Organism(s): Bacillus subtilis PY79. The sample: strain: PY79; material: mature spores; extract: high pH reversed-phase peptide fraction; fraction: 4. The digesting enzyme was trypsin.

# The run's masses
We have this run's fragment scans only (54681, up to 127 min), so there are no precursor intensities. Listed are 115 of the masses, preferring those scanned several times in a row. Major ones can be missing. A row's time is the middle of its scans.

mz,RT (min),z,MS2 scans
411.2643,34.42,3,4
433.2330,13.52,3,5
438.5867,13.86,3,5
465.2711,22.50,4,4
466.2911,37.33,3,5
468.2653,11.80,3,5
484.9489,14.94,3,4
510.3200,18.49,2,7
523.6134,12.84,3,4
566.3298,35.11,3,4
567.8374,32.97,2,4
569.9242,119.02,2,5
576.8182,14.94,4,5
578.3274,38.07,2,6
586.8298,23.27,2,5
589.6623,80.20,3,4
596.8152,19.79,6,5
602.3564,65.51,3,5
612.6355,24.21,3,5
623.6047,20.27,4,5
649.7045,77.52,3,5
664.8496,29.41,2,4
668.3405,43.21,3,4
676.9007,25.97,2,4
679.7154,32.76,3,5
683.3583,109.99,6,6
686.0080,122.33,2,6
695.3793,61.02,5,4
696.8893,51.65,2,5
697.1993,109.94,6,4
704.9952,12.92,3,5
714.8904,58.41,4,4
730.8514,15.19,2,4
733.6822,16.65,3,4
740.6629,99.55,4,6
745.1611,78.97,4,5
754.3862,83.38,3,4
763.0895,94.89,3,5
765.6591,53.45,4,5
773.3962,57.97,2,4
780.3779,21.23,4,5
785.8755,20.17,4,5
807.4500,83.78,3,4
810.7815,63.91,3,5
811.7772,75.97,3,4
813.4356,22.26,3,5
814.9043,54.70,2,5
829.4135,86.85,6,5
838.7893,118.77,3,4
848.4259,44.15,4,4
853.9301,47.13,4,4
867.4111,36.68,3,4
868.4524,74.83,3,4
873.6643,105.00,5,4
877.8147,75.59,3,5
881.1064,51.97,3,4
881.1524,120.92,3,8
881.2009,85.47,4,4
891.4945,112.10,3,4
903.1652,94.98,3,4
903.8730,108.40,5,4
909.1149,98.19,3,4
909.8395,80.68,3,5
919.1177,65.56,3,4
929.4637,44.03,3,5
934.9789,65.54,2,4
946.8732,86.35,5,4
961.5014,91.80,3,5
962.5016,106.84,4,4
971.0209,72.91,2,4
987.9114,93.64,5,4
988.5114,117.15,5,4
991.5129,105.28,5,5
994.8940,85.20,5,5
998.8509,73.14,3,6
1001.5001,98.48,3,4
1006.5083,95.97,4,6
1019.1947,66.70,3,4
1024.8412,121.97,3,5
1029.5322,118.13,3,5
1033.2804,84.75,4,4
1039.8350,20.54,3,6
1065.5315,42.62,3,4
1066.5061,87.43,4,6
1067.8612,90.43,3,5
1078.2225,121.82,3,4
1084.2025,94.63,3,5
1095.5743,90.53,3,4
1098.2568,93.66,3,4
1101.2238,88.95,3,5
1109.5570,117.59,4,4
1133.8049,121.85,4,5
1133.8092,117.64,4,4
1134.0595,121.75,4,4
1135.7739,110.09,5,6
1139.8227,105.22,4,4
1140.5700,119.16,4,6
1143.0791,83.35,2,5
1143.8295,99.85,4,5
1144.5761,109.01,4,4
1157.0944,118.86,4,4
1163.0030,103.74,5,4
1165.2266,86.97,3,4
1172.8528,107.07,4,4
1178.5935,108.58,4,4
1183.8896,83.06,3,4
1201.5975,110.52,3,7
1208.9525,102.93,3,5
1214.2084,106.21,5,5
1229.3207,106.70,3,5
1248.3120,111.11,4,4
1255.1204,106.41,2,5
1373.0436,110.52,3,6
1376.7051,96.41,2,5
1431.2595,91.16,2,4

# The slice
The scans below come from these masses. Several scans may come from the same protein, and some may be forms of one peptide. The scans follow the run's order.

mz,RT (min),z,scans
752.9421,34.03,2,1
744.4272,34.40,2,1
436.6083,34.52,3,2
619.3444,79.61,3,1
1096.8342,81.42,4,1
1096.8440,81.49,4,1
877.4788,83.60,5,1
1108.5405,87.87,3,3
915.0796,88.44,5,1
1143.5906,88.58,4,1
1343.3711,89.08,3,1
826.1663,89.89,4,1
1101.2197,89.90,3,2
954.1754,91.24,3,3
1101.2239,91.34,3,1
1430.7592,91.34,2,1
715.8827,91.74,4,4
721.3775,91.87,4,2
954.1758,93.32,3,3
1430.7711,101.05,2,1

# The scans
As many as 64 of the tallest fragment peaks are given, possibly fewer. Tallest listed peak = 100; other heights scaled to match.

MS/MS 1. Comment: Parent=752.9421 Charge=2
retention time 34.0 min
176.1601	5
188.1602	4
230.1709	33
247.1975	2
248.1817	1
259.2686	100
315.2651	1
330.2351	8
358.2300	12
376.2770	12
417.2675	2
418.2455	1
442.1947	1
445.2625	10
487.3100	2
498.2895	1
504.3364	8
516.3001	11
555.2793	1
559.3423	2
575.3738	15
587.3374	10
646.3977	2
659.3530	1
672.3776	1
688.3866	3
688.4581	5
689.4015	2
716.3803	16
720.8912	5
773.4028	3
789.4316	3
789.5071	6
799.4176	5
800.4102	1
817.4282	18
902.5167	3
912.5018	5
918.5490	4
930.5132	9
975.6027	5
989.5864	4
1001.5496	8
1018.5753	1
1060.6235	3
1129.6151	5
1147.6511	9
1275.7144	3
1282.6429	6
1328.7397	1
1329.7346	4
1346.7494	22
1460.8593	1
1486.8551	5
What each peak is:
- 376.2770: y1+ +K(+229.16)
- 504.3364: y2+ +Q
- 575.3738: y3+ +A
- 688.4581: y4+ +I
- 789.5071: y5+ +T
- 918.5490: y6+ +E
- 989.5864: y7+ +A
- 1060.6235: y8+ +A
- 1147.6511: y9+ +S
- 358.2300: b1+ +(+229.16)-Q
- 445.2625: b2+ +S
- 516.3001: b3+ +A
- 587.3374: b4+ +A
- 716.3803: b5+ +E
- 817.4282: b6+ +T
- 930.5132: b7+ +I
- 1001.5496: b8+ +A
- 1129.6151: b9+ +Q
- 487.3100: y2-NH3+
- 498.2895: b3-H2O+
- 799.4176: b6-H2O+
- 912.5018: b7-H2O+
- 330.2351: a1+
- 417.2675: a2+
- 559.3423: a4+
- 688.3866: a5+
- 789.4316: a6+
- 902.5167: a7+
- 230.1709: tag ion
Rank 1: (+229.16)-QSAAETIAQK(+229.16)
Chance of being right: 99%
From: Pyruvate dehydrogenase E1 component subunit alpha (pdhA, P21881)

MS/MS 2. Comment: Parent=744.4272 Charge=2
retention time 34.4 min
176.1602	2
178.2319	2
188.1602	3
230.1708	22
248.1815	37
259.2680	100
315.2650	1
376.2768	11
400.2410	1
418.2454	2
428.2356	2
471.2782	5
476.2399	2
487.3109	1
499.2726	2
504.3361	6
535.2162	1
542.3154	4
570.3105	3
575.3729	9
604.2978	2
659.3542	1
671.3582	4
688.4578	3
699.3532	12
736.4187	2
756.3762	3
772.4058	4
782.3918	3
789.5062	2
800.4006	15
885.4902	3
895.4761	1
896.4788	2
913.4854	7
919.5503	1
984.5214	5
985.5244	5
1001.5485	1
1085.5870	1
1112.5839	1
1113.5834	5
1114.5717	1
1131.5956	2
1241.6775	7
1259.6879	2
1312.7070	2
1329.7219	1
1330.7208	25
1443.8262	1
Compared with scan 1, the neutral mass is about 17.03 Da lighter. Shared peaks include scan 1's y1+, y2+, y3+, y4+ and y5+. Moved by the same mass: that scan's b2+ to 428.2356, b3+ to 499.2726, b4+ to 570.3105, b5+ to 699.3532, b6+ to 800.4006.
What each peak is:
- 376.2768: y1+ +K(+229.16)
- 504.3361: y2+ +Q
- 575.3729: y3+ +A
- 688.4578: y4+ +I
- 789.5062: y5+ +T
- 428.2356: b2+ +(+229.16)-Q(-17.03)S
- 499.2726: b3+ +A
- 570.3105: b4+ +A
- 699.3532: b5+ +E
- 800.4006: b6+ +T
- 913.4854: b7+ +I
- 984.5214: b8+ +A
- 1112.5839: b9+ +Q
- 487.3109: y2-NH3+
- 782.3918: b6-H2O+
- 895.4761: b7-H2O+
- 400.2410: a2+
- 471.2782: a3+
- 542.3154: a4+
- 671.3582: a5+
- 772.4058: a6+
- 885.4902: a7+
- 230.1708: tag ion
- 985.5244: b8+ isotope
Rank 1: (+229.16)-Q(-17.03)SAAETIAQK(+229.16)
Chance of being right: 75%
Could also be: another sequence or form [25%]
From: Pyruvate dehydrogenase E1 component subunit alpha (pdhA, P21881), if the peptide is right

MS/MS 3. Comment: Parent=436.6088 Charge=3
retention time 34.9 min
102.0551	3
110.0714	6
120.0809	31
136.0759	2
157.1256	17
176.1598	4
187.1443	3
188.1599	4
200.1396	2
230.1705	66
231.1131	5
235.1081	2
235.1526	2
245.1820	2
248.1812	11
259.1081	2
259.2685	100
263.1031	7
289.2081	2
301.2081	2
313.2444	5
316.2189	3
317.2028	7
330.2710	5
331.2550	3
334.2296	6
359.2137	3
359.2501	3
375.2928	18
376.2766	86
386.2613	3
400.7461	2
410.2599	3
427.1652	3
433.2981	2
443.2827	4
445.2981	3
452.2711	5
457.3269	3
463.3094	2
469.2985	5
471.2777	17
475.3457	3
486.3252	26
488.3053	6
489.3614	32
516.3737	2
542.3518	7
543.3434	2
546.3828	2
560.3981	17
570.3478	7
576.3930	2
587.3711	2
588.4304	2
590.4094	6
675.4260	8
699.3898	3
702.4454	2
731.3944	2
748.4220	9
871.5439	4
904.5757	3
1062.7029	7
What each peak is:
- 376.2766: y1+ +K(+229.16)
- 489.3614: y2+ +I
- 245.1820: y2++
- 560.3981: y3+ +A
- 675.4260: y4+ +D
- 486.3252: b2+ +K(+229.16)Q
- 317.2028: b3++ +F
- 748.4220: b4+ +D
- 359.2501: y1-NH3+
- 469.2985: b2-NH3+
- 235.1526: b2-NH3++
- 731.3944: b4-NH3+
- 330.2710: a1+
- 120.0809: immonium F
- 230.1705: tag ion
Rank 1: K(+229.16)QFDAIK(+229.16)
Chance of being right: 50%
Could also be: (+229.16)-KQFDAIK(+229.16) [30%]; another sequence or form [20%]
Positional isomers that this scan does not fully resolve.
From: Pyruvate dehydrogenase E1 component subunit alpha (pdhA, P21881), if the peptide is right

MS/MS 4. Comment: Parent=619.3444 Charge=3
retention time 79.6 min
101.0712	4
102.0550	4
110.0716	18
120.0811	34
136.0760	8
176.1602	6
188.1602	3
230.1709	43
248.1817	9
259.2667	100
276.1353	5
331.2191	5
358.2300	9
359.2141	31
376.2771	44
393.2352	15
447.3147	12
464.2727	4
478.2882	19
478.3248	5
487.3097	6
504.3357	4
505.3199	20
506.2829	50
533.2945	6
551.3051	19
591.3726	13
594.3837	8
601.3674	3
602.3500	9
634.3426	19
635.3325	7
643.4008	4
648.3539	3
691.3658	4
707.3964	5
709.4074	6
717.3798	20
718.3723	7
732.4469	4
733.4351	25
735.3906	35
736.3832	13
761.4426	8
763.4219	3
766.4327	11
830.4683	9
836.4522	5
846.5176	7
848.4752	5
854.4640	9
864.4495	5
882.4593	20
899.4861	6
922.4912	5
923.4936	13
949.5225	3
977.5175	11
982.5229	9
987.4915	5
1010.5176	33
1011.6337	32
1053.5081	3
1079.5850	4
What each peak is:
- 376.2771: y1+ +K(+229.16)
- 505.3199: y2+ +E
- 733.4351: y4+ +LN(+0.98)
- 846.5176: y5+ +I
- 358.2300: b1+ +(+229.16)-Q
- 634.3426: b3+ +FE
- 735.3906: b4+ +T
- 882.4593: b5+ +F
- 1010.5176: b6+ +Q
- 487.3097: y2-H2O+
- 717.3798: b4-H2O+
- 864.4495: b5-H2O+
- 707.3964: a4+
- 854.4640: a5+
- 982.5229: a6+
- 101.0712: immonium Q
- 102.0550: immonium E
- 120.0811: immonium F
- 230.1709: tag ion
Rank 1: (+229.16)-QFETFQILN(+0.98)EK(+229.16)
Chance of being right: 90%
From: Pyruvate dehydrogenase E1 component subunit alpha (pdhA, P21881)

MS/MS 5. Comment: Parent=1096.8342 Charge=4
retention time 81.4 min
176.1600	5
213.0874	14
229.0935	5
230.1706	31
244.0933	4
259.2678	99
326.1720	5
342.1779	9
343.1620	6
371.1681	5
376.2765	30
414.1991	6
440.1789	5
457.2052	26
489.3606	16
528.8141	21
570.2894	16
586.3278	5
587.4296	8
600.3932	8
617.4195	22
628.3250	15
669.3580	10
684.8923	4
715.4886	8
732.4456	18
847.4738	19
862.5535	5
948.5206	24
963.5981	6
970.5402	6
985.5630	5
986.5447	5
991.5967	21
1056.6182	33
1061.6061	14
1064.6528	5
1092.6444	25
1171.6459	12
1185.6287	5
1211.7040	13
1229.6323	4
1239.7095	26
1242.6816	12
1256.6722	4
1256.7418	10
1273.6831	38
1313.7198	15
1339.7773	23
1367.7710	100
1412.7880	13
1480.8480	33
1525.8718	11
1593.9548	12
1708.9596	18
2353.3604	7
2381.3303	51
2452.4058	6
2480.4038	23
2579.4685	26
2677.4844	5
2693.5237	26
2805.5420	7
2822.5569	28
What each peak is:
- 376.2765: y1+ +K(+229.16)
- 489.3606: y2+ +L
- 617.4195: y3+ +Q
- 732.4456: y4+ +D
- 847.4738: y5+ +D
- 948.5206: y6+ +T
- 1061.6061: y7+ +L
- 1273.6831: y9+ +PD
- 587.4296: b1+ +(+229.16)-K(+229.16)
- 715.4886: b2+ +Q
- 862.5535: b3+ +F
- 991.5967: b4+ +E
- 1092.6444: b5+ +T
- 1239.7095: b6+ +F
- 1367.7710: b7+ +Q
- 1480.8480: b8+ +I
- 1593.9548: b9+ +L
- 1708.9596: b10+ +N(+0.98)
- 2381.3303: b14+
- 2480.4038: b15+ +V
- 2579.4685: b16+ +V
- 2693.5237: b17+ +N
- 2822.5569: b18+ +E
- 600.3932: y3-NH3+
- 2805.5420: b18-NH3+
- 963.5981: a4+
- 1064.6528: a5+
- 1339.7773: a7+
- 2452.4058: a15+
- 213.0874: internal-PD
- 244.0933: internal-NE
- 326.1720: internal-PDL
- 343.1620: internal-VNE
- 414.1991: internal-VNEA
- 230.1706: tag ion
Rank 1: (+229.16)-K(+229.16)QFETFQILN(+0.98)EK(+229.16)GEVVNEAAM(+15.99)PDLTDDQLK(+229.16)
Chance of being right: 95%
From: Pyruvate dehydrogenase E1 component subunit alpha (pdhA, P21881)

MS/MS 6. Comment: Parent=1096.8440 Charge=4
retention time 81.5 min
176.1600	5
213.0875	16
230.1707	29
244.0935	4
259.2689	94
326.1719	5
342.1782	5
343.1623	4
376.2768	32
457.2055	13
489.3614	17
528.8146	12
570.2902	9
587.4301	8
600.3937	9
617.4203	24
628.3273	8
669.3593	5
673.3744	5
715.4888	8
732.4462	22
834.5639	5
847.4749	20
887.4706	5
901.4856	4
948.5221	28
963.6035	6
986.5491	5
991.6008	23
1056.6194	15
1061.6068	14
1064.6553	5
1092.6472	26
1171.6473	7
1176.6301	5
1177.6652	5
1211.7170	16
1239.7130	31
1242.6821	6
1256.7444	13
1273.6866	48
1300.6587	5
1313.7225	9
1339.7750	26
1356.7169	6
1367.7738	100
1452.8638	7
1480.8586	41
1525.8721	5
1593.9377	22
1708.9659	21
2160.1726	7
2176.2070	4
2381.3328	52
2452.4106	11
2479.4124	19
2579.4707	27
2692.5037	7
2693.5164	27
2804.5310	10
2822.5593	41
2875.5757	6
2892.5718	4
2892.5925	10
The same precursor as scan 5 and at about the same time. Shared peaks include that scan's y1+, y2+, y3+, y4+, y5+, y6+, y7+ and y9+.
What each peak is:
- 376.2768: y1+ +K(+229.16)
- 489.3614: y2+ +L
- 617.4203: y3+ +Q
- 732.4462: y4+ +D
- 847.4749: y5+ +D
- 948.5221: y6+ +T
- 1061.6068: y7+ +L
- 1176.6301: y8+ +D
- 1273.6866: y9+ +P
- 587.4301: b1+ +(+229.16)-K(+229.16)
- 715.4888: b2+ +Q
- 991.6008: b4+ +FE
- 1092.6472: b5+ +T
- 1239.7130: b6+ +F
- 1367.7738: b7+ +Q
- 1480.8586: b8+ +I
- 1593.9377: b9+ +L
- 1708.9659: b10+ +N(+0.98)
- 2381.3328: b14+
- 2579.4707: b16+ +VV
- 2693.5164: b17+ +N
- 2822.5593: b18+ +E
- 600.3937: y3-NH3+
- 1356.7169: y10-CH4SO+
- 2804.5310: b18-H2O+
- 2875.5757: b19-H2O+
- 834.5639: a3+
- 963.6035: a4+
- 1064.6553: a5+
- 1211.7170: a6+
- 1339.7750: a7+
- 1452.8638: a8+
- 213.0875: internal-PD
- 244.0935: internal-NE
- 326.1719: internal-PDL
- 343.1623: internal-VNE
- 673.3744: internal-EK(+229.16)GE
- 230.1707: tag ion
Rank 1: (+229.16)-K(+229.16)QFETFQILN(+0.98)EK(+229.16)GEVVNEAAM(+15.99)PDLTDDQLK(+229.16)
Chance of being right: 55%
Could also be: (+229.16)-K(+229.16)QFETFQILNEK(+229.16)GEVVNEAAM(+15.99)PDLTDDQLK(+229.16) selected as M+1 [35%]; (+229.16)-K(+229.16)QFETFQILNEK(+229.16)GEVVN(+0.98)EAAM(+15.99)PDLTDDQLK(+229.16) [10%]
From: Pyruvate dehydrogenase E1 component subunit alpha (pdhA, P21881)

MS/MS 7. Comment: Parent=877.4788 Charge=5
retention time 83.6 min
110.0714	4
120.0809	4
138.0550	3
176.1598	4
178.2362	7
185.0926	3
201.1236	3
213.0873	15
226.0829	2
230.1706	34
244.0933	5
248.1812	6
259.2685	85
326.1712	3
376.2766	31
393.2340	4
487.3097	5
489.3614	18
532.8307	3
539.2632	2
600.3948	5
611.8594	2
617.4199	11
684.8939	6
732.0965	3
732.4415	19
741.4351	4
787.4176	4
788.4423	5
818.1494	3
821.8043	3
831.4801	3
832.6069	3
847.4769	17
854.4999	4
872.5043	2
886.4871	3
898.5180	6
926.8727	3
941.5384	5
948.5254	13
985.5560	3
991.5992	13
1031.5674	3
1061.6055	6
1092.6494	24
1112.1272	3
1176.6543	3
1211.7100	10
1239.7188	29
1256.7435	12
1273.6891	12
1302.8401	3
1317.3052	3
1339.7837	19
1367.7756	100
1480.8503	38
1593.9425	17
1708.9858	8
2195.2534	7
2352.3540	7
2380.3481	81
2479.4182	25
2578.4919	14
Against scan 5, the neutral mass is about 0.95 Da lighter. The peaks in common include scan 5's y1+, y2+, y3+, y4+, y5+, y6+, y7+ and y9+. Moved by the same mass: that scan's b14+ to 2380.3481, b15+ to 2479.4182, b16+ to 2578.4919.
What each peak is:
- 376.2766: y1+ +K(+229.16)
- 489.3614: y2+ +L
- 617.4199: y3+ +Q
- 732.4415: y4+ +D
- 847.4769: y5+ +D
- 948.5254: y6+ +T
- 1061.6055: y7+ +L
- 1273.6891: y9+ +PD
- 991.5992: b4+
- 1092.6494: b5+ +T
- 1239.7188: b6+ +F
- 1367.7756: b7+ +Q
- 1480.8503: b8+ +I
- 1593.9425: b9+ +L
- 854.4999: b10++ +N
- 732.0965: b12+++ +EK(+229.16)
- 2380.3481: b14+ +GE
- 2479.4182: b15+ +V
- 2578.4919: b16+ +V
- 600.3948: y3-NH3+
- 1339.7837: a7+
- 2352.3540: a14+
- 185.0926: internal-PD-CO
- 213.0873: internal-PD
- 226.0829: internal-NE-H2O
- 244.0933: internal-NE
- 326.1712: internal-PDL
- 487.3097: internal-EK(+229.16)
- 120.0809: immonium F
- 230.1706: tag ion
Rank 1: (+229.16)-K(+229.16)QFETFQILNEK(+229.16)GEVVNEAAM(+15.99)PDLTDDQLK(+229.16)
Chance of being right: 99%
From: Pyruvate dehydrogenase E1 component subunit alpha (pdhA, P21881)

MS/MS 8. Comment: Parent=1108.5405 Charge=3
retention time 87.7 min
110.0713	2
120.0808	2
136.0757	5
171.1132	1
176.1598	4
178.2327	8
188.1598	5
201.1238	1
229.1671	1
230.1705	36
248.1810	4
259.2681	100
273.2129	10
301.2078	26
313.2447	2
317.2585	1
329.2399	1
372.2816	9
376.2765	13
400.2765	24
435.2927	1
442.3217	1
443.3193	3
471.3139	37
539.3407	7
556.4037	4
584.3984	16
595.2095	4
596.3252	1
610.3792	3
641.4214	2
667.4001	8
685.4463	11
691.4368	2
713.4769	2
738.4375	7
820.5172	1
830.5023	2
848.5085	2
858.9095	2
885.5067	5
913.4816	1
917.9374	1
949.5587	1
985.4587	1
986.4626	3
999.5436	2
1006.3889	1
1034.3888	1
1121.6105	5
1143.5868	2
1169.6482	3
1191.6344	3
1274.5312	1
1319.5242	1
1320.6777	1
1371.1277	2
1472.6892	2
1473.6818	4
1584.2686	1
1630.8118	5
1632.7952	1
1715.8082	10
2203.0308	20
What each peak is:
- 376.2765: y1+ +K(+229.16)
- 539.3407: y2+ +Y
- 610.3792: y3+ +A
- 667.4001: y4+ +G
- 738.4375: y5+ +A
- 885.5067: y6+ +F
- 999.5436: y7+ +N
- 1169.6482: y9+ +GI
- 1320.6777: y10+ +E(+21.98)
- 1630.8118: y12+ +FY
- 2203.0308: y19+
- 301.2078: b1+ +(+229.16)-A
- 400.2765: b2+ +V
- 471.3139: b3+ +A
- 584.3984: b4+ +I
- 685.4463: b5+ +T
- 848.5085: b6+ +Y
- 949.5587: b7+ +T
- 1121.6105: b9+ +GD
- 830.5023: b6-H2O+
- 273.2129: a1+
- 372.2816: a2+
- 443.3193: a3+
- 556.4037: a4+
- 820.5172: a6+
- 171.1132: internal-VA
- 120.0808: immonium F
- 136.0757: immonium Y
- 230.1705: tag ion
Rank 1: (+229.16)-AVAITYTGDGGASQGDFYEGINFAGAYK(+229.16) with a sodium ion in place of a proton (+21.982 Da); the site is not settled
Chance of being right: 90%
From: Pyruvate dehydrogenase E1 component subunit alpha (pdhA, P21881)

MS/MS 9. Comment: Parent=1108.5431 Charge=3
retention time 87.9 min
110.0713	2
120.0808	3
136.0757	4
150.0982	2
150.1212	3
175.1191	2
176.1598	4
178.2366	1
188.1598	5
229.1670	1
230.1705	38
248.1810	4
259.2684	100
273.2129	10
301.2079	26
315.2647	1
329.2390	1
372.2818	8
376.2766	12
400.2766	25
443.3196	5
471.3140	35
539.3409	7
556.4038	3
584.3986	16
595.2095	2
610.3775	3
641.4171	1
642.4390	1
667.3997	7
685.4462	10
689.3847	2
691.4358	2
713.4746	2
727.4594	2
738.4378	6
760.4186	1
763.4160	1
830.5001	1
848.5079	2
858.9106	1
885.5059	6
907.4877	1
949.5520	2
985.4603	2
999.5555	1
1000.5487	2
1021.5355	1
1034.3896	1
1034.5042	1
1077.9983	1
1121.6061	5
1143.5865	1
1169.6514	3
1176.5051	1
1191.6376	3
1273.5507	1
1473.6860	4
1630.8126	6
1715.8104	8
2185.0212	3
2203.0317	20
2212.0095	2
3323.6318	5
Same precursor as scan 8 and at about the same time. A modification may sit on another residue here, which would move the fragments between the two sites. Recurring here: scan 8's y2+, y3+, y4+, y5+, y6+, y7+, y9+ and y19+.
What each peak is:
- 376.2766: y1+ +K(+229.16)
- 539.3409: y2+ +Y
- 610.3775: y3+ +A
- 667.3997: y4+ +G
- 738.4378: y5+ +A
- 885.5059: y6+ +F
- 999.5555: y7+ +N
- 1169.6514: y9+ +GI
- 2203.0317: y19+
- 301.2079: b1+ +(+229.16)-A
- 400.2766: b2+ +V
- 471.3140: b3+ +A
- 584.3986: b4+ +I
- 685.4462: b5+ +T
- 848.5079: b6+ +Y
- 949.5520: b7+ +T
- 1121.6061: b9+ +GD
- 1715.8104: b16+
- 2212.0095: b20+
- 2185.0212: y19-H2O+
- 830.5001: b6-H2O+
- 273.2129: a1+
- 372.2818: a2+
- 443.3196: a3+
- 556.4038: a4+
- 3323.6318: p+
- 120.0808: immonium F
- 136.0757: immonium Y
- 230.1705: tag ion
Rank 1: (+229.16)-AVAITYTGDGGASQGDFYEGINFAGAYK(+229.16) with a sodium ion in place of a proton (+21.982 Da) (unlocalised)
Chance of being right: 90%
From: Pyruvate dehydrogenase E1 component subunit alpha (pdhA, P21881)

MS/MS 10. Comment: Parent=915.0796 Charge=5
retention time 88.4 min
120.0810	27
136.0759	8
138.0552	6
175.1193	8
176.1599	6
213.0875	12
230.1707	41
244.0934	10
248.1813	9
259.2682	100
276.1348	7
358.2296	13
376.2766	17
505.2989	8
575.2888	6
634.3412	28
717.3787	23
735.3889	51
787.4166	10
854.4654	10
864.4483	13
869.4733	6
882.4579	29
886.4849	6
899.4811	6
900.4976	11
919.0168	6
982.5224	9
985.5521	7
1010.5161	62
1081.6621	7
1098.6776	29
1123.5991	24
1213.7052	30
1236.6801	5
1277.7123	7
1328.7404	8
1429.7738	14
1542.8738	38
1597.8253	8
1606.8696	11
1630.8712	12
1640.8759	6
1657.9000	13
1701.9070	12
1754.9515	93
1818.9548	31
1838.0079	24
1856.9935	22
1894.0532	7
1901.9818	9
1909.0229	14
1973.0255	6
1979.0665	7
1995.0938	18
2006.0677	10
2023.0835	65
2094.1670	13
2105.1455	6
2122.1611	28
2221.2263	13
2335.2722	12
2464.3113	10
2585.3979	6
Against scan 4, this peptide measures about 2715.35 Da heavier. Shared peaks include scan 4's b1+, b3+, b4+, b5+ and b6+.
What each peak is:
- 175.1193: y1+ +R
- 1277.7123: y8+
- 1606.8696: y11+ +LTD
- 1818.9548: y13+ +PD
- 358.2296: b1+ +(+229.16)-Q
- 505.2989: b2+ +F
- 634.3412: b3+ +E
- 735.3889: b4+ +T
- 882.4579: b5+ +F
- 1010.5161: b6+ +Q
- 1123.5991: b7+ +I
- 1236.6801: b8+ +L
- 919.0168: b11++ +NEK(+229.16)
- 1894.0532: b12+ +G
- 2023.0835: b13+ +E
- 2122.1611: b14+ +V
- 2221.2263: b15+ +V
- 2335.2722: b16+ +N
- 2464.3113: b17+ +E
- 1098.6776: y7-CH4SO+
- 1213.7052: y8-CH4SO+
- 1328.7404: y9-CH4SO+
- 1542.8738: y11-CH4SO+
- 1657.9000: y12-CH4SO+
- 1754.9515: y13-CH4SO+
- 1901.9818: y14-CH4SO+
- 1973.0255: y15-CH4SO+
- 717.3787: b4-H2O+
- 864.4483: b5-H2O+
- 2006.0677: b13-NH3+
- 2105.1455: b14-NH3+
- 854.4654: a5+
- 982.5224: a6+
- 1995.0938: a13+
- 2094.1670: a14+
- 213.0875: internal-PD
- 244.0934: internal-NE
- 276.1348: internal-FQ
- 120.0810: immonium F
- 230.1707: tag ion
Rank 1: (+229.16)-QFETFQILNEK(+229.16)GEVVNEAAM(+15.99)PDLTDDQLK(+229.16)ELM(+15.99)R
Chance of being right: 99%
From: Pyruvate dehydrogenase E1 component subunit alpha (pdhA, P21881)

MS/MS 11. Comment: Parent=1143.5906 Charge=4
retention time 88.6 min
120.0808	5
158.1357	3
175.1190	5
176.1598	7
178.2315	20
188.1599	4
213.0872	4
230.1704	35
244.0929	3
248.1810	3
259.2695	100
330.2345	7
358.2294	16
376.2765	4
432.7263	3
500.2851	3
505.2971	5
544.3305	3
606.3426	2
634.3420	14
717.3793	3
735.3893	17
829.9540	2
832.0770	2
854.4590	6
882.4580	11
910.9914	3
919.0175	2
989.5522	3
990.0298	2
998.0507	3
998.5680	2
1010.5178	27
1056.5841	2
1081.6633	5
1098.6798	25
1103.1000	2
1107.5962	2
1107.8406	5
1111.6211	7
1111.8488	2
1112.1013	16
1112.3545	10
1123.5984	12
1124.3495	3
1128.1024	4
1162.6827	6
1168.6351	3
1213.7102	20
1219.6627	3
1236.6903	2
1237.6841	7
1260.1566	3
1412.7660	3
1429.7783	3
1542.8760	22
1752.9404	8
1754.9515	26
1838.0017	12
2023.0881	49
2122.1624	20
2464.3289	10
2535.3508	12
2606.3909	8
The same neutral mass as scan 10, in a different charge state and at about the same time. Recurring here: that scan's b6+, b7+, b8+, b11++, b13+, b14+, b17+ and y1+.
What each peak is:
- 175.1190: y1+ +R
- 1162.6827: y7+
- 358.2294: b1+ +(+229.16)-Q
- 505.2971: b2+ +F
- 634.3420: b3+ +E
- 735.3893: b4+ +T
- 882.4580: b5+ +F
- 1010.5178: b6+ +Q
- 1123.5984: b7+ +I
- 1236.6903: b8+ +L
- 919.0175: b11++ +NEK(+229.16)
- 2023.0881: b13+ +GE
- 2122.1624: b14+ +V
- 2464.3289: b17+ +VNE
- 2535.3508: b18+ +A
- 2606.3909: b19+ +A
- 500.2851: y4-CH4SO+
- 1098.6798: y7-CH4SO+
- 1213.7102: y8-CH4SO+
- 1429.7783: y10-CH4SO+
- 1542.8760: y11-CH4SO+
- 1754.9515: y13-CH4SO+
- 717.3793: b4-H2O+
- 1219.6627: b8-NH3+
- 330.2345: a1+
- 606.3426: a3+
- 854.4590: a5+
- 544.3305: internal-EK(+229.16)G
- 120.0808: immonium F
- 230.1704: tag ion
Rank 1: (+229.16)-QFETFQILNEK(+229.16)GEVVNEAAM(+15.99)PDLTDDQLK(+229.16)ELM(+15.99)R
Chance of being right: 99%
From: Pyruvate dehydrogenase E1 component subunit alpha (pdhA, P21881)

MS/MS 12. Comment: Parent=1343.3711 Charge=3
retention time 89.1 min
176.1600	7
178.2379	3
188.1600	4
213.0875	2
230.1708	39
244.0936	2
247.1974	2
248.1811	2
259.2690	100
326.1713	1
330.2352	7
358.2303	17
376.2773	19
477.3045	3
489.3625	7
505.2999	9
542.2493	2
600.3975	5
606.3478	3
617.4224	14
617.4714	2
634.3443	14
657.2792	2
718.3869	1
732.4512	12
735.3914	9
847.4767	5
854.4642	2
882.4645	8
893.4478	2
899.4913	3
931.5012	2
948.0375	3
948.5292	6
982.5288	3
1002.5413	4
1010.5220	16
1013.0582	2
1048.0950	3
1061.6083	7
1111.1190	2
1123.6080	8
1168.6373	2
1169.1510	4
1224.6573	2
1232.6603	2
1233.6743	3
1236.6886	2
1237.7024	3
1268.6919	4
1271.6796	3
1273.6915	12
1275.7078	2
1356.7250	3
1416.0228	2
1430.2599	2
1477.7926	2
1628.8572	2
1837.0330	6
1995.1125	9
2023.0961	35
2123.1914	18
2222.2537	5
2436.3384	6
What each peak is:
- 376.2773: y1+ +K(+229.16)
- 489.3625: y2+ +L
- 617.4224: y3+ +Q
- 732.4512: y4+ +D
- 847.4767: y5+ +D
- 948.5292: y6+ +T
- 1061.6083: y7+ +L
- 1273.6915: y9+ +PD
- 358.2303: b1+ +(+229.16)-Q
- 505.2999: b2+ +F
- 634.3443: b3+ +E
- 735.3914: b4+ +T
- 882.4645: b5+ +F
- 1010.5220: b6+ +Q
- 1123.6080: b7+ +I
- 1236.6886: b8+ +L
- 1837.0330: b11+ +NEK(+229.16)
- 2023.0961: b13+ +GE
- 1111.1190: b15++ +VV
- 1232.6603: b17++ +NE
- 600.3975: y3-NH3+
- 931.5012: y6-NH3+
- 1356.7250: y10-CH4SO+
- 330.2352: a1+
- 477.3045: a2+
- 606.3478: a3+
- 854.4642: a5+
- 982.5288: a6+
- 1995.1125: a13+
- 213.0875: internal-PD
- 244.0936: internal-NE
- 326.1713: internal-PDL
- 542.2493: internal-PDLTD
- 657.2792: internal-PDLTDD
- 230.1708: tag ion
- 1237.7024: b8+ isotope
Rank 1: (+229.16)-QFETFQILNEK(+229.16)GEVVNEAAM(+15.99)PDLTDDQLK(+229.16) selected as M+2
Chance of being right: 50%
Could also be: (+229.16)-QFETFQILNEK(+229.16)GEVVN(+0.98)EAAM(+15.99)PDLTDDQLK(+229.16) selected as M+1 [45%]
The 1 Da shift has two readings: isotope or deamidation.
From: Pyruvate dehydrogenase E1 component subunit alpha (pdhA, P21881)

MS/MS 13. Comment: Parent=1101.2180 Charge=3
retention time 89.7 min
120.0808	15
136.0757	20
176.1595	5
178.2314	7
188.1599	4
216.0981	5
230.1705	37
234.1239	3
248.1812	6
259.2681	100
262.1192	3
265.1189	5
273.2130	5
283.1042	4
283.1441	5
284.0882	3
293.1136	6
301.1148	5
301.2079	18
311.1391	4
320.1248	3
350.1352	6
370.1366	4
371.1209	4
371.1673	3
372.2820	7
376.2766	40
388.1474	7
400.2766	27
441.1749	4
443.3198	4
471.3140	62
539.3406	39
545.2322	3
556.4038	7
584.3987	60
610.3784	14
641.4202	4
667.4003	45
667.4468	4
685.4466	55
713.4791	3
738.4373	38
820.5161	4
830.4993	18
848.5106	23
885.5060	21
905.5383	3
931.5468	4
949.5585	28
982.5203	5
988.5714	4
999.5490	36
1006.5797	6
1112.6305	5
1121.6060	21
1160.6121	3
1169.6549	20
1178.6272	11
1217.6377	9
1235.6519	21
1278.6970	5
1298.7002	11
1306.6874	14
Against scan 8, this peptide measures about 21.97 Da lighter. Recurring here: scan 8's y1+, y2+, y3+, y4+, y5+, y6+, y7+ and y9+. Moved by the same mass: scan 8's y10+ to 1298.7002.
What each peak is:
- 376.2766: y1+ +K(+229.16)
- 539.3406: y2+ +Y
- 610.3784: y3+ +A
- 667.4003: y4+ +G
- 738.4373: y5+ +A
- 885.5060: y6+ +F
- 999.5490: y7+ +N
- 1112.6305: y8+ +I
- 1169.6549: y9+ +G
- 1298.7002: y10+ +E
- 301.2079: b1+ +(+229.16)-A
- 400.2766: b2+ +V
- 471.3140: b3+ +A
- 584.3987: b4+ +I
- 685.4466: b5+ +T
- 848.5106: b6+ +Y
- 949.5585: b7+ +T
- 1006.5797: b8+ +G
- 1121.6060: b9+ +D
- 1178.6272: b10+ +G
- 1235.6519: b11+ +G
- 1306.6874: b12+ +A
- 982.5203: y7-NH3+
- 830.4993: b6-H2O+
- 931.5468: b7-H2O+
- 988.5714: b8-H2O+
- 1160.6121: b10-H2O+
- 1217.6377: b11-H2O+
- 273.2130: a1+
- 372.2820: a2+
- 443.3198: a3+
- 556.4038: a4+
- 820.5161: a6+
- 1278.6970: a12+
- 216.0981: internal-SQ
- 234.1239: internal-NF-CO
- 262.1192: internal-NF
- 265.1189: internal-TY
- 283.1441: internal-FY-CO
- 293.1136: internal-YE
- 301.1148: internal-QGD
- 311.1391: internal-FY
- 320.1248: internal-GDF
- 350.1352: internal-YEG
- 388.1474: internal-SQGD
- 120.0808: immonium F
- 136.0757: immonium Y
- 230.1705: tag ion
Rank 1: (+229.16)-AVAITYTGDGGASQGDFYEGINFAGAYK(+229.16)
Chance of being right: 99%
From: Pyruvate dehydrogenase E1 component subunit alpha (pdhA, P21881)

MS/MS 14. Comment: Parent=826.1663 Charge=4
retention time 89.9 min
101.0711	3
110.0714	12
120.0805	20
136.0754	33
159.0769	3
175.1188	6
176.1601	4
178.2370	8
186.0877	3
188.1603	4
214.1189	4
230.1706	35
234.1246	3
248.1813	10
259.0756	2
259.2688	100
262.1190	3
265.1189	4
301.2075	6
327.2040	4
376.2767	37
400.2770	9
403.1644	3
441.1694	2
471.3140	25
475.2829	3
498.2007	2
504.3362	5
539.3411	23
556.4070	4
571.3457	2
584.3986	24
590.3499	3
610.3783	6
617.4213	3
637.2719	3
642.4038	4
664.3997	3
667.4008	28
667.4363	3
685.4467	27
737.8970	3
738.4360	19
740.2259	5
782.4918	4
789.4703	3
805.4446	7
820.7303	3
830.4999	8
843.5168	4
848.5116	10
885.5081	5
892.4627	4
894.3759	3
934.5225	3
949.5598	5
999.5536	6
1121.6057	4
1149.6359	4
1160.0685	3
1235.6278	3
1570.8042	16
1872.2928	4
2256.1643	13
The same neutral mass as scan 13, at another charge and at about the same time. Recurring here: that scan's b9+, y1+, y2+, y3+, y4+, y5+, y6+ and y7+.
What each peak is:
- 376.2767: y1+ +K(+229.16)
- 539.3411: y2+ +Y
- 610.3783: y3+ +A
- 667.4008: y4+ +G
- 738.4360: y5+ +A
- 885.5081: y6+ +F
- 999.5536: y7+ +N
- 301.2075: b1+ +(+229.16)-A
- 400.2770: b2+ +V
- 471.3140: b3+ +A
- 584.3986: b4+ +I
- 685.4467: b5+ +T
- 848.5116: b6+ +Y
- 949.5598: b7+ +T
- 1121.6057: b9+ +GD
- 667.4363: b5-H2O+
- 830.4999: b6-H2O+
- 556.4070: a4+
- 159.0769: internal-TG
- 186.0877: internal-QG
- 234.1246: internal-NF-CO
- 262.1190: internal-NF
- 265.1189: internal-TY
- 101.0711: immonium Q
- 120.0805: immonium F
- 136.0754: immonium Y
- 230.1706: tag ion
Rank 1: (+229.16)-AVAITYTGDGGASQGDFYEGINFAGAYK(+229.16)
Chance of being right: 99%
From: Pyruvate dehydrogenase E1 component subunit alpha (pdhA, P21881)

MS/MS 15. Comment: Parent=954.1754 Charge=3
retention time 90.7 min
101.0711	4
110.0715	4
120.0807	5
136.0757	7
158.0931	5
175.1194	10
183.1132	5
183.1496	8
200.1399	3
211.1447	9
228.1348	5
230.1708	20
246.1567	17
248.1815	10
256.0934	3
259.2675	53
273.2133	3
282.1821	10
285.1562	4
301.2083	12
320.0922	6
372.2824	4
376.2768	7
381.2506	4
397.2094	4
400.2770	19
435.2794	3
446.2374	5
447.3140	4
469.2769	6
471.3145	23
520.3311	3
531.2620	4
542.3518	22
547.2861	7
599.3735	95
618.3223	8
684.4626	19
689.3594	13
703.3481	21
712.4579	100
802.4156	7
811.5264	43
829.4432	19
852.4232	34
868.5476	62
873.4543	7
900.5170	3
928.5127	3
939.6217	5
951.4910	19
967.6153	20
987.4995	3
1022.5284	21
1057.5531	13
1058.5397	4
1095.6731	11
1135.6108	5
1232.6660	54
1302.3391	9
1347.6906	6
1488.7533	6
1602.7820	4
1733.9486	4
What each peak is:
- 175.1194: y1+ +R
- 246.1567: y2+ +A
- 446.2374: y4+ +AE
- 547.2861: y5+ +T
- 618.3223: y6+ +A
- 689.3594: y7+ +A
- 852.4232: y8+ +Y
- 951.4910: y9+ +V
- 1022.5284: y10+ +A
- 1135.6108: y11+ +L
- 1232.6660: y12+ +P
- 1347.6906: y13+ +D
- 301.2083: b1+ +(+229.16)-A
- 400.2770: b2+ +V
- 471.3145: b3+ +A
- 542.3518: b4+ +A
- 599.3735: b5+ +G
- 712.4579: b6+ +I
- 811.5264: b7+ +V
- 868.5476: b8+ +G
- 967.6153: b9+ +V
- 1095.6731: b10+ +Q
- 158.0931: y1-NH3+
- 1602.7820: y16-CH4SO+
- 273.2133: a1+
- 372.2824: a2+
- 684.4626: a6+
- 939.6217: a9+
- 183.1496: internal-PL-CO
- 200.1399: internal-VQ-CO
- 211.1447: internal-PL
- 228.1348: internal-VQ
- 282.1821: internal-PLA
- 285.1562: internal-GVQ
- 320.0922: internal-DGM(+15.99)
- 381.2506: internal-PLAV
- 397.2094: internal-DPLA
- 101.0711: immonium Q
- 136.0757: immonium Y
- 230.1708: tag ion
Rank 1: (+229.16)-AVAAGIVGVQVDGM(+15.99)DPLAVYAATAEAR
Chance of being right: 99%
From: Pyruvate dehydrogenase E1 component subunit alpha (pdhA, P21881)

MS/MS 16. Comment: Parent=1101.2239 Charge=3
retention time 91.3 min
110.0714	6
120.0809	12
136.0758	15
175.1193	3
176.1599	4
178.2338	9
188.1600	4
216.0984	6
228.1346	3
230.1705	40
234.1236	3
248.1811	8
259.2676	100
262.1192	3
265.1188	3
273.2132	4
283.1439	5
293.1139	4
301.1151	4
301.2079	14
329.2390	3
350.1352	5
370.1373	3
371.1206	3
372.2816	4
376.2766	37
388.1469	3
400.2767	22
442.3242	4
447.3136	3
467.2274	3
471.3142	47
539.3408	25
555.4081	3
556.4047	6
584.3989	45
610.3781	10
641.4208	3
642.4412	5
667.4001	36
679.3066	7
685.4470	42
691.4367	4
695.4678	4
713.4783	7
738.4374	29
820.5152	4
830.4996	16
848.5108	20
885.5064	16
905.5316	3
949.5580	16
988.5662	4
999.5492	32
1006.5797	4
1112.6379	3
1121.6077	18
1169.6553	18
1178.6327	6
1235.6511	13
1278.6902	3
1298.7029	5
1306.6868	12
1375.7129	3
The same neutral mass as scan 14, in a different charge state. Recurring here: scan 14's b9+, y1+, y2+, y3+, y4+, y5+, y6+ and y7+.
What each peak is:
- 376.2766: y1+ +K(+229.16)
- 539.3408: y2+ +Y
- 610.3781: y3+ +A
- 667.4001: y4+ +G
- 738.4374: y5+ +A
- 885.5064: y6+ +F
- 999.5492: y7+ +N
- 1112.6379: y8+ +I
- 1169.6553: y9+ +G
- 1298.7029: y10+ +E
- 301.2079: b1+ +(+229.16)-A
- 400.2767: b2+ +V
- 471.3142: b3+ +A
- 584.3989: b4+ +I
- 685.4470: b5+ +T
- 848.5108: b6+ +Y
- 949.5580: b7+ +T
- 1006.5797: b8+ +G
- 1121.6077: b9+ +D
- 1178.6327: b10+ +G
- 1235.6511: b11+ +G
- 1306.6868: b12+ +A
- 830.4996: b6-H2O+
- 988.5662: b8-H2O+
- 1375.7129: b13-H2O+
- 273.2132: a1+
- 372.2816: a2+
- 556.4047: a4+
- 820.5152: a6+
- 1278.6902: a12+
- 216.0984: internal-SQ
- 228.1346: internal-IN
- 234.1236: internal-NF-CO
- 262.1192: internal-NF
- 265.1188: internal-TY
- 293.1139: internal-YE
- 301.1151: internal-QGD
- 350.1352: internal-YEG
- 388.1469: internal-SQGD
- 120.0809: immonium F
- 136.0758: immonium Y
- 230.1705: tag ion
Rank 1: (+229.16)-AVAITYTGDGGASQGDFYEGINFAGAYK(+229.16)
Chance of being right: 99%
From: Pyruvate dehydrogenase E1 component subunit alpha (pdhA, P21881)

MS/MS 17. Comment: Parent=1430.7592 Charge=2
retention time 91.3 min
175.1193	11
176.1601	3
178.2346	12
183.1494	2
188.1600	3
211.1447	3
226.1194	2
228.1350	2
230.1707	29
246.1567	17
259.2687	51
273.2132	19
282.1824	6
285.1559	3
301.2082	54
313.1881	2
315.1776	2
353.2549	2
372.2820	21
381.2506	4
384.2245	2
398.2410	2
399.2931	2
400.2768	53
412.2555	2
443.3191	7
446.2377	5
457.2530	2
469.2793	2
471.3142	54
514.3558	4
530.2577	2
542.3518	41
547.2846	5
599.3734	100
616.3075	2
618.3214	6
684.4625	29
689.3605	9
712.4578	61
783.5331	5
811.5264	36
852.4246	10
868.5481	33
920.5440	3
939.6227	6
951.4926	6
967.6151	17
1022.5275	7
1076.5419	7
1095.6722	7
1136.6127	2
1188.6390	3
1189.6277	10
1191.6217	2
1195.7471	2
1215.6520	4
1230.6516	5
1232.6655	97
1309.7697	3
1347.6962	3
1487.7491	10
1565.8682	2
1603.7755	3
The same neutral mass as scan 15, in a different charge state. The peaks in common include scan 15's y5+, y6+, y7+, y8+, y9+, y10+, y12+ and y13+.
What each peak is:
- 175.1193: y1+ +R
- 246.1567: y2+ +A
- 446.2377: y4+ +AE
- 547.2846: y5+ +T
- 618.3214: y6+ +A
- 689.3605: y7+ +A
- 852.4246: y8+ +Y
- 951.4926: y9+ +V
- 1022.5275: y10+ +A
- 1232.6655: y12+ +PL
- 1347.6962: y13+ +D
- 301.2082: b1+ +(+229.16)-A
- 400.2768: b2+ +V
- 471.3142: b3+ +A
- 542.3518: b4+ +A
- 599.3734: b5+ +G
- 712.4578: b6+ +I
- 811.5264: b7+ +V
- 868.5481: b8+ +G
- 967.6151: b9+ +V
- 1095.6722: b10+ +Q
- 1309.7697: b12+ +VD
- 530.2577: y5-NH3+
- 1487.7491: y15-CH4SO+
- 273.2132: a1+
- 372.2820: a2+
- 443.3191: a3+
- 514.3558: a4+
- 684.4625: a6+
- 783.5331: a7+
- 939.6227: a9+
- 183.1494: internal-PL-CO
- 211.1447: internal-PL
- 228.1350: internal-VQ
- 282.1824: internal-PLA
- 285.1559: internal-GVQ
- 313.1881: internal-AAGI
- 381.2506: internal-PLAV
- 384.2245: internal-VGVQ
- 230.1707: tag ion
Rank 1: (+229.16)-AVAAGIVGVQVDGM(+15.99)DPLAVYAATAEAR
Chance of being right: 99%
From: Pyruvate dehydrogenase E1 component subunit alpha (pdhA, P21881)

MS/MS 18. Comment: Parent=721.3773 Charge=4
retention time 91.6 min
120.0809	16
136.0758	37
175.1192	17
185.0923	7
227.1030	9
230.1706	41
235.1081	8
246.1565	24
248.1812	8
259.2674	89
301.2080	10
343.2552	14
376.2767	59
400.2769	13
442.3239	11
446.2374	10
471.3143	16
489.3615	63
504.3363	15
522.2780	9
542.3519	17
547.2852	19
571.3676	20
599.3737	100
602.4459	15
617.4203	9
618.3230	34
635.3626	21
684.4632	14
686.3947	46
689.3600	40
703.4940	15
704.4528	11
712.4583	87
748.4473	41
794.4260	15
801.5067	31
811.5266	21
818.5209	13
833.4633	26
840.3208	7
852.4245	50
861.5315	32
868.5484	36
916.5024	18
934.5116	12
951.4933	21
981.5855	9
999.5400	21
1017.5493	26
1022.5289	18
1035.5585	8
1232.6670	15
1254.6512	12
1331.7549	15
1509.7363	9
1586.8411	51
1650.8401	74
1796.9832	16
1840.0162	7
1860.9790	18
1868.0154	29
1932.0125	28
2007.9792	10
Against scan 15, this peptide measures about 21.98 Da heavier. The peaks in common include that scan's y4+, y5+, y6+, y7+, y8+, y9+, y10+ and y12+.
What each peak is:
- 175.1192: y1+ +R
- 246.1565: y2+ +A
- 446.2374: y4+ +AE
- 547.2852: y5+ +T
- 618.3230: y6+ +A
- 689.3600: y7+ +A
- 852.4245: y8+ +Y
- 951.4933: y9+ +V
- 1022.5289: y10+ +A
- 1232.6670: y12+ +PL
- 301.2080: b1+ +(+229.16)-A
- 400.2769: b2+ +V
- 471.3143: b3+ +A
- 542.3519: b4+ +A
- 599.3737: b5+ +G
- 712.4583: b6+ +I
- 811.5266: b7+ +V
- 868.5484: b8+ +G
- 1331.7549: b12+
- 1650.8401: b15+ +GM(+15.99)D
- 1860.9790: b17+ +PL
- 1932.0125: b18+ +A
- 2007.9792: y20-CH4SO+
- 1586.8411: b15-CH4SO+
- 1796.9832: b17-CH4SO+
- 1868.0154: b18-CH4SO+
- 684.4632: a6+
- 235.1081: internal-YA
- 136.0758: immonium Y
- 230.1706: tag ion
Rank 1: (+229.16)-AVAAGIVGVQVDGM(+15.99)DPLAVYAATAEAR and a sodium ion in place of a proton (+21.982 Da), position not fixed by the fragments
Chance of being right: 90%
From: Pyruvate dehydrogenase E1 component subunit alpha (pdhA, P21881)

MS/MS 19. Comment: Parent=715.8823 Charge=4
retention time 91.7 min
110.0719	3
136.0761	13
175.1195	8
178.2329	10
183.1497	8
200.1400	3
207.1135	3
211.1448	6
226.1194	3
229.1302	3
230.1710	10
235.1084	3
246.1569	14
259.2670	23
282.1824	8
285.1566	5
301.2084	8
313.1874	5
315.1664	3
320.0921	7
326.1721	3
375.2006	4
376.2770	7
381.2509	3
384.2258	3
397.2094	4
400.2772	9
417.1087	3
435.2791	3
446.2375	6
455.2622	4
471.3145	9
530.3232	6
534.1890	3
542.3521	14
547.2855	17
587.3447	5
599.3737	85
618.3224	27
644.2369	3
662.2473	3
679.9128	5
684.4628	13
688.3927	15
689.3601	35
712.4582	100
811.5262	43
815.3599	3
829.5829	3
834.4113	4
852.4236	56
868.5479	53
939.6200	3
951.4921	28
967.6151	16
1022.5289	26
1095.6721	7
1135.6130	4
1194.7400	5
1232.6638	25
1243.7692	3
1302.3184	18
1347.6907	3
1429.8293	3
The same neutral mass as scan 17, in a different charge state and at about the same time. The peaks in common include that scan's y5+, y6+, y7+, y8+, y9+, y10+, y12+ and y13+.
What each peak is:
- 175.1195: y1+ +R
- 246.1569: y2+ +A
- 375.2006: y3+ +E
- 446.2375: y4+ +A
- 547.2855: y5+ +T
- 618.3224: y6+ +A
- 689.3601: y7+ +A
- 852.4236: y8+ +Y
- 951.4921: y9+ +V
- 1022.5289: y10+ +A
- 1135.6130: y11+ +L
- 1232.6638: y12+ +P
- 1347.6907: y13+ +D
- 301.2084: b1+ +(+229.16)-A
- 400.2772: b2+ +V
- 471.3145: b3+ +A
- 542.3521: b4+ +A
- 599.3737: b5+ +G
- 712.4582: b6+ +I
- 811.5262: b7+ +V
- 868.5479: b8+ +G
- 967.6151: b9+ +V
- 1095.6721: b10+ +Q
- 1194.7400: b11+ +V
- 229.1302: y2-NH3+
- 834.4113: y8-H2O+
- 684.4628: a6+
- 939.6200: a9+
- 183.1497: internal-PL-CO
- 207.1135: internal-YA-CO
- 211.1448: internal-PL
- 235.1084: internal-YA
- 282.1824: internal-PLA
- 285.1566: internal-GVQ
- 313.1874: internal-AAGI
- 315.1664: internal-AATA
- 320.0921: internal-DGM(+15.99)
- 326.1721: internal-DPL
- 381.2509: internal-PLAV
- 384.2258: internal-VGVQ
- 397.2094: internal-DPLA
- 136.0761: immonium Y
- 230.1710: tag ion
Rank 1: (+229.16)-AVAAGIVGVQVDGM(+15.99)DPLAVYAATAEAR
Chance of being right: 99%
From: Pyruvate dehydrogenase E1 component subunit alpha (pdhA, P21881)

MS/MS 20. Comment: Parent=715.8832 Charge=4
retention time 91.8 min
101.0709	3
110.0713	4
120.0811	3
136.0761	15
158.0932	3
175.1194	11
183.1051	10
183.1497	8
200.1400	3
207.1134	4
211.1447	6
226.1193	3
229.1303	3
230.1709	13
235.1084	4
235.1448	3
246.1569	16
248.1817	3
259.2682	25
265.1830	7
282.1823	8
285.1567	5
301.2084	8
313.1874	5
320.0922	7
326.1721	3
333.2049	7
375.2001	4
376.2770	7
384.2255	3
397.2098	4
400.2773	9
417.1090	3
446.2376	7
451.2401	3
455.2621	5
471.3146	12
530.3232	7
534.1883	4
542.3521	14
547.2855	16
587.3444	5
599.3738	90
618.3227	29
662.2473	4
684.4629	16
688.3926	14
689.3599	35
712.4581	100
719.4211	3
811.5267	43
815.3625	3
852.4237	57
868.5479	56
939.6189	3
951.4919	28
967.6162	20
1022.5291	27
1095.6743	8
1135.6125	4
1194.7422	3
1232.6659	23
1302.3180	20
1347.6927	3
Same neutral mass as scan 17, in a different charge state and at about the same time. Recurring here: scan 17's y5+, y6+, y7+, y8+, y9+, y10+, y12+ and y13+.
What each peak is:
- 175.1194: y1+ +R
- 246.1569: y2+ +A
- 375.2001: y3+ +E
- 446.2376: y4+ +A
- 547.2855: y5+ +T
- 618.3227: y6+ +A
- 689.3599: y7+ +A
- 852.4237: y8+ +Y
- 951.4919: y9+ +V
- 1022.5291: y10+ +A
- 1135.6125: y11+ +L
- 1232.6659: y12+ +P
- 1347.6927: y13+ +D
- 301.2084: b1+ +(+229.16)-A
- 400.2773: b2+ +V
- 471.3146: b3+ +A
- 542.3521: b4+ +A
- 599.3738: b5+ +G
- 712.4581: b6+ +I
- 811.5267: b7+ +V
- 868.5479: b8+ +G
- 967.6162: b9+ +V
- 1095.6743: b10+ +Q
- 1194.7422: b11+ +V
- 158.0932: y1-NH3+
- 229.1303: y2-NH3+
- 684.4629: a6+
- 939.6189: a9+
- 183.1497: internal-PL-CO
- 207.1134: internal-YA-CO
- 211.1447: internal-PL
- 235.1084: internal-YA
- 282.1823: internal-PLA
- 285.1567: internal-GVQ
- 313.1874: internal-AAGI
- 320.0922: internal-DGM(+15.99)
- 326.1721: internal-DPL
- 384.2255: internal-VGVQ
- 397.2098: internal-DPLA
- 101.0709: immonium Q
- 136.0761: immonium Y
- 230.1709: tag ion
Rank 1: (+229.16)-AVAAGIVGVQVDGM(+15.99)DPLAVYAATAEAR
Chance of being right: 99%
From: Pyruvate dehydrogenase E1 component subunit alpha (pdhA, P21881)

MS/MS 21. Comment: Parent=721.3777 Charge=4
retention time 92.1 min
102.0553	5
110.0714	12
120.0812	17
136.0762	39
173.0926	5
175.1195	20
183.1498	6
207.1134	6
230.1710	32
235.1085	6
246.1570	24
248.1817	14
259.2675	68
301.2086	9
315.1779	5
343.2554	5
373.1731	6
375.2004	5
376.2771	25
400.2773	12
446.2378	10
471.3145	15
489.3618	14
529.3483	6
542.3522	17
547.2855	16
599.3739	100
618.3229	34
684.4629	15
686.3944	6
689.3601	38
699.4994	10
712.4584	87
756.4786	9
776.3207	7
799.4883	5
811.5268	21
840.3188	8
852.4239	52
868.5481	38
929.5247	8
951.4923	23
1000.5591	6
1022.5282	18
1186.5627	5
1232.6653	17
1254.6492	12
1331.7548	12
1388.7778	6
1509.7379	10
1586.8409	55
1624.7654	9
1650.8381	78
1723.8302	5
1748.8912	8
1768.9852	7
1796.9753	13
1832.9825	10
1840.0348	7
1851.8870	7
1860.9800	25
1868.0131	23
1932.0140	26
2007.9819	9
The same precursor as scan 18. Recurring here: that scan's y4+, y5+, y6+, y7+, y8+, y9+, y10+ and y12+.
What each peak is:
- 175.1195: y1+ +R
- 246.1570: y2+ +A
- 375.2004: y3+ +E
- 446.2378: y4+ +A
- 547.2855: y5+ +T
- 618.3229: y6+ +A
- 689.3601: y7+ +A
- 852.4239: y8+ +Y
- 951.4923: y9+ +V
- 1022.5282: y10+ +A
- 1232.6653: y12+ +PL
- 301.2086: b1+ +(+229.16)-A
- 400.2773: b2+ +V
- 471.3145: b3+ +A
- 542.3522: b4+ +A
- 599.3739: b5+ +G
- 712.4584: b6+ +I
- 811.5268: b7+ +V
- 868.5481: b8+ +G
- 1331.7548: b12+
- 1388.7778: b13+ +G
- 1650.8381: b15+ +M(+15.99)D
- 1860.9800: b17+ +PL
- 1932.0140: b18+ +A
- 1624.7654: y16-CH4SO+
- 1723.8302: y17-CH4SO+
- 1851.8870: y18-CH4SO+
- 2007.9819: y20-CH4SO+
- 1586.8409: b15-CH4SO+
- 1796.9753: b17-CH4SO+
- 1868.0131: b18-CH4SO+
- 684.4629: a6+
- 1832.9825: a17+
- 173.0926: internal-AT
- 207.1134: internal-YA-CO
- 235.1085: internal-YA
- 373.1731: internal-ATAE
- 102.0553: immonium E
- 136.0762: immonium Y
- 230.1710: tag ion
Rank 1: (+229.16)-AVAAGIVGVQVDGM(+15.99)DPLAVYAATAEAR and a sodium ion in place of a proton (+21.982 Da), position not fixed by the fragments
Chance of being right: 90%
From: Pyruvate dehydrogenase E1 component subunit alpha (pdhA, P21881)

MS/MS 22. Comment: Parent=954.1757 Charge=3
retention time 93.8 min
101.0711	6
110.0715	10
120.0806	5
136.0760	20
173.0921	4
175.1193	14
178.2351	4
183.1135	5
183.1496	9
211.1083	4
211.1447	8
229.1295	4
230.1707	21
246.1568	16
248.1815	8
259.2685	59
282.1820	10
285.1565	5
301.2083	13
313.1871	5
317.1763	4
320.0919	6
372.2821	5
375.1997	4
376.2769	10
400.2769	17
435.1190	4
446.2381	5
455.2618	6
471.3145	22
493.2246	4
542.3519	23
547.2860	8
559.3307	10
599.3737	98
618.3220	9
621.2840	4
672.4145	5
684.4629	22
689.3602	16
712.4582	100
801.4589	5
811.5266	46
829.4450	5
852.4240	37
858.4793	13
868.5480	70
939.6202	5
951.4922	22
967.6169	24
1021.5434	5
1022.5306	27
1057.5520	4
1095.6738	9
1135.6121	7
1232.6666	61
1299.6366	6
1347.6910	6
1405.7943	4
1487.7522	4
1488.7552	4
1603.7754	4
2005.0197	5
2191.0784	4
Same precursor as scan 15, but 3 min later. Recurring here: that scan's y6+, y7+, y8+, y9+, y10+, y11+, y12+ and y13+.
What each peak is:
- 175.1193: y1+ +R
- 246.1568: y2+ +A
- 375.1997: y3+ +E
- 446.2381: y4+ +A
- 547.2860: y5+ +T
- 618.3220: y6+ +A
- 689.3602: y7+ +A
- 852.4240: y8+ +Y
- 951.4922: y9+ +V
- 1022.5306: y10+ +A
- 1135.6121: y11+ +L
- 1232.6666: y12+ +P
- 1347.6910: y13+ +D
- 301.2083: b1+ +(+229.16)-A
- 400.2769: b2+ +V
- 471.3145: b3+ +A
- 542.3519: b4+ +A
- 599.3737: b5+ +G
- 712.4582: b6+ +I
- 811.5266: b7+ +V
- 868.5480: b8+ +G
- 967.6169: b9+ +V
- 1095.6738: b10+ +Q
- 229.1295: y2-NH3+
- 1487.7522: y15-CH4SO+
- 372.2821: a2+
- 684.4629: a6+
- 939.6202: a9+
- 173.0921: internal-AT
- 183.1496: internal-PL-CO
- 211.1447: internal-PL
- 282.1820: internal-PLA
- 285.1565: internal-GVQ
- 313.1871: internal-AAGI
- 320.0919: internal-DGM(+15.99)
- 435.1190: internal-DGM(+15.99)D
- 101.0711: immonium Q
- 136.0760: immonium Y
- 230.1707: tag ion
- 1488.7552: y15-CH4SO+ isotope
Rank 1: (+229.16)-AVAAGIVGVQVDGM(+15.99)DPLAVYAATAEAR
Chance of being right: 99%
From: Pyruvate dehydrogenase E1 component subunit alpha (pdhA, P21881)

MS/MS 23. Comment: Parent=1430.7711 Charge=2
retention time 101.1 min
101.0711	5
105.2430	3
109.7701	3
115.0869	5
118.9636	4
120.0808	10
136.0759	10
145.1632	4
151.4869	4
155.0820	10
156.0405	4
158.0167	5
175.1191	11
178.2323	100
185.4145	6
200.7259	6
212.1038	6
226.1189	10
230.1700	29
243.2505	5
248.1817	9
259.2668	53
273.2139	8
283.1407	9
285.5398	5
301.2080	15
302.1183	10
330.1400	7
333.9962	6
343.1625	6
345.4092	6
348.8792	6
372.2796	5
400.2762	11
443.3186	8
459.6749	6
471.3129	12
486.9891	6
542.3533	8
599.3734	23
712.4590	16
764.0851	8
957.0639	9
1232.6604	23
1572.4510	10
Same neutral mass as scan 22, at another charge, but 7 min later. The peaks in common include scan 22's b1+, b2+, b3+, b4+, b5+, b6+, y1+ and y12+.
What each peak is:
- 175.1191: y1+ +R
- 1232.6604: y12+
- 301.2080: b1+ +(+229.16)-A
- 400.2762: b2+ +V
- 471.3129: b3+ +A
- 542.3533: b4+ +A
- 599.3734: b5+ +G
- 712.4590: b6+ +I
- 273.2139: a1+
- 372.2796: a2+
- 443.3186: a3+
- 343.1625: internal-QVD
- 101.0711: immonium Q
- 136.0759: immonium Y
- 230.1700: tag ion
Rank 1: (+229.16)-AVAAGIVGVQVDGM(+15.99)DPLAVYAATAEAR
Chance of being right: 90%
From: Pyruvate dehydrogenase E1 component subunit alpha (pdhA, P21881)

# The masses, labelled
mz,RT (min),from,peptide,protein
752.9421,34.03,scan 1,(+229.16)-QSAAETIAQK(+229.16),pdhA
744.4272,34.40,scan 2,(+229.16)-Q(-17.03)SAAETIAQK(+229.16) (uncertain),"pdhA, if the peptide is right"
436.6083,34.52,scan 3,K(+229.16)QFDAIK(+229.16) (only a guess),"pdhA, if the peptide is right"
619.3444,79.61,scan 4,(+229.16)-QFETFQILN(+0.98)EK(+229.16),pdhA
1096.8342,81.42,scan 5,(+229.16)-K(+229.16)QFETFQILN(+0.98)EK(+229.16)GEVVNEAAM(+15.99)PDLTDDQLK(+229.16),pdhA
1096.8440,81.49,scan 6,(+229.16)-K(+229.16)QFETFQILN(+0.98)EK(+229.16)GEVVNEAAM(+15.99)PDLTDDQLK(+229.16) (modification uncertain),pdhA
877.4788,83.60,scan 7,(+229.16)-K(+229.16)QFETFQILNEK(+229.16)GEVVNEAAM(+15.99)PDLTDDQLK(+229.16),pdhA
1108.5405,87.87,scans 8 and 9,"(+229.16)-AVAITYTGDGGASQGDFYEGINFAGAYK(+229.16) plus a sodium ion in place of a proton (+21.982 Da), site not determined",pdhA
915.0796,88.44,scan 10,(+229.16)-QFETFQILNEK(+229.16)GEVVNEAAM(+15.99)PDLTDDQLK(+229.16)ELM(+15.99)R,pdhA
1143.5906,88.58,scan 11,(+229.16)-QFETFQILNEK(+229.16)GEVVNEAAM(+15.99)PDLTDDQLK(+229.16)ELM(+15.99)R,pdhA
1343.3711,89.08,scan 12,(+229.16)-QFETFQILNEK(+229.16)GEVVNEAAM(+15.99)PDLTDDQLK(+229.16) selected as M+2 (uncertain),pdhA
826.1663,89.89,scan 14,(+229.16)-AVAITYTGDGGASQGDFYEGINFAGAYK(+229.16),pdhA
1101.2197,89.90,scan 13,(+229.16)-AVAITYTGDGGASQGDFYEGINFAGAYK(+229.16),pdhA
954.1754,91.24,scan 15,(+229.16)-AVAAGIVGVQVDGM(+15.99)DPLAVYAATAEAR,pdhA
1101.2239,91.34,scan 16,(+229.16)-AVAITYTGDGGASQGDFYEGINFAGAYK(+229.16),pdhA
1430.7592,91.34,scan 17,(+229.16)-AVAAGIVGVQVDGM(+15.99)DPLAVYAATAEAR,pdhA
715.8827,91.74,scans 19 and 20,(+229.16)-AVAAGIVGVQVDGM(+15.99)DPLAVYAATAEAR,pdhA
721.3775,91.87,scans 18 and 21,(+229.16)-AVAAGIVGVQVDGM(+15.99)DPLAVYAATAEAR + a sodium ion in place of a proton (+21.982 Da) (site open),pdhA
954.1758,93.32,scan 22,(+229.16)-AVAAGIVGVQVDGM(+15.99)DPLAVYAATAEAR,pdhA
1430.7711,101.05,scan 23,(+229.16)-AVAAGIVGVQVDGM(+15.99)DPLAVYAATAEAR,pdhA

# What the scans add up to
- Scans 1, 4, 5, 6, 7, 8, 9, 10, 11, 12, 13, 14, 15, 16, 17, 18, 19, 20, 21, 22 and 23: 7 peptides of Pyruvate dehydrogenase E1 component subunit alpha (pdhA, P21881). These scans cover residues 21-54, 168-195 and 216-252 of its 371 residues. Scans 2 and 3 may belong here too.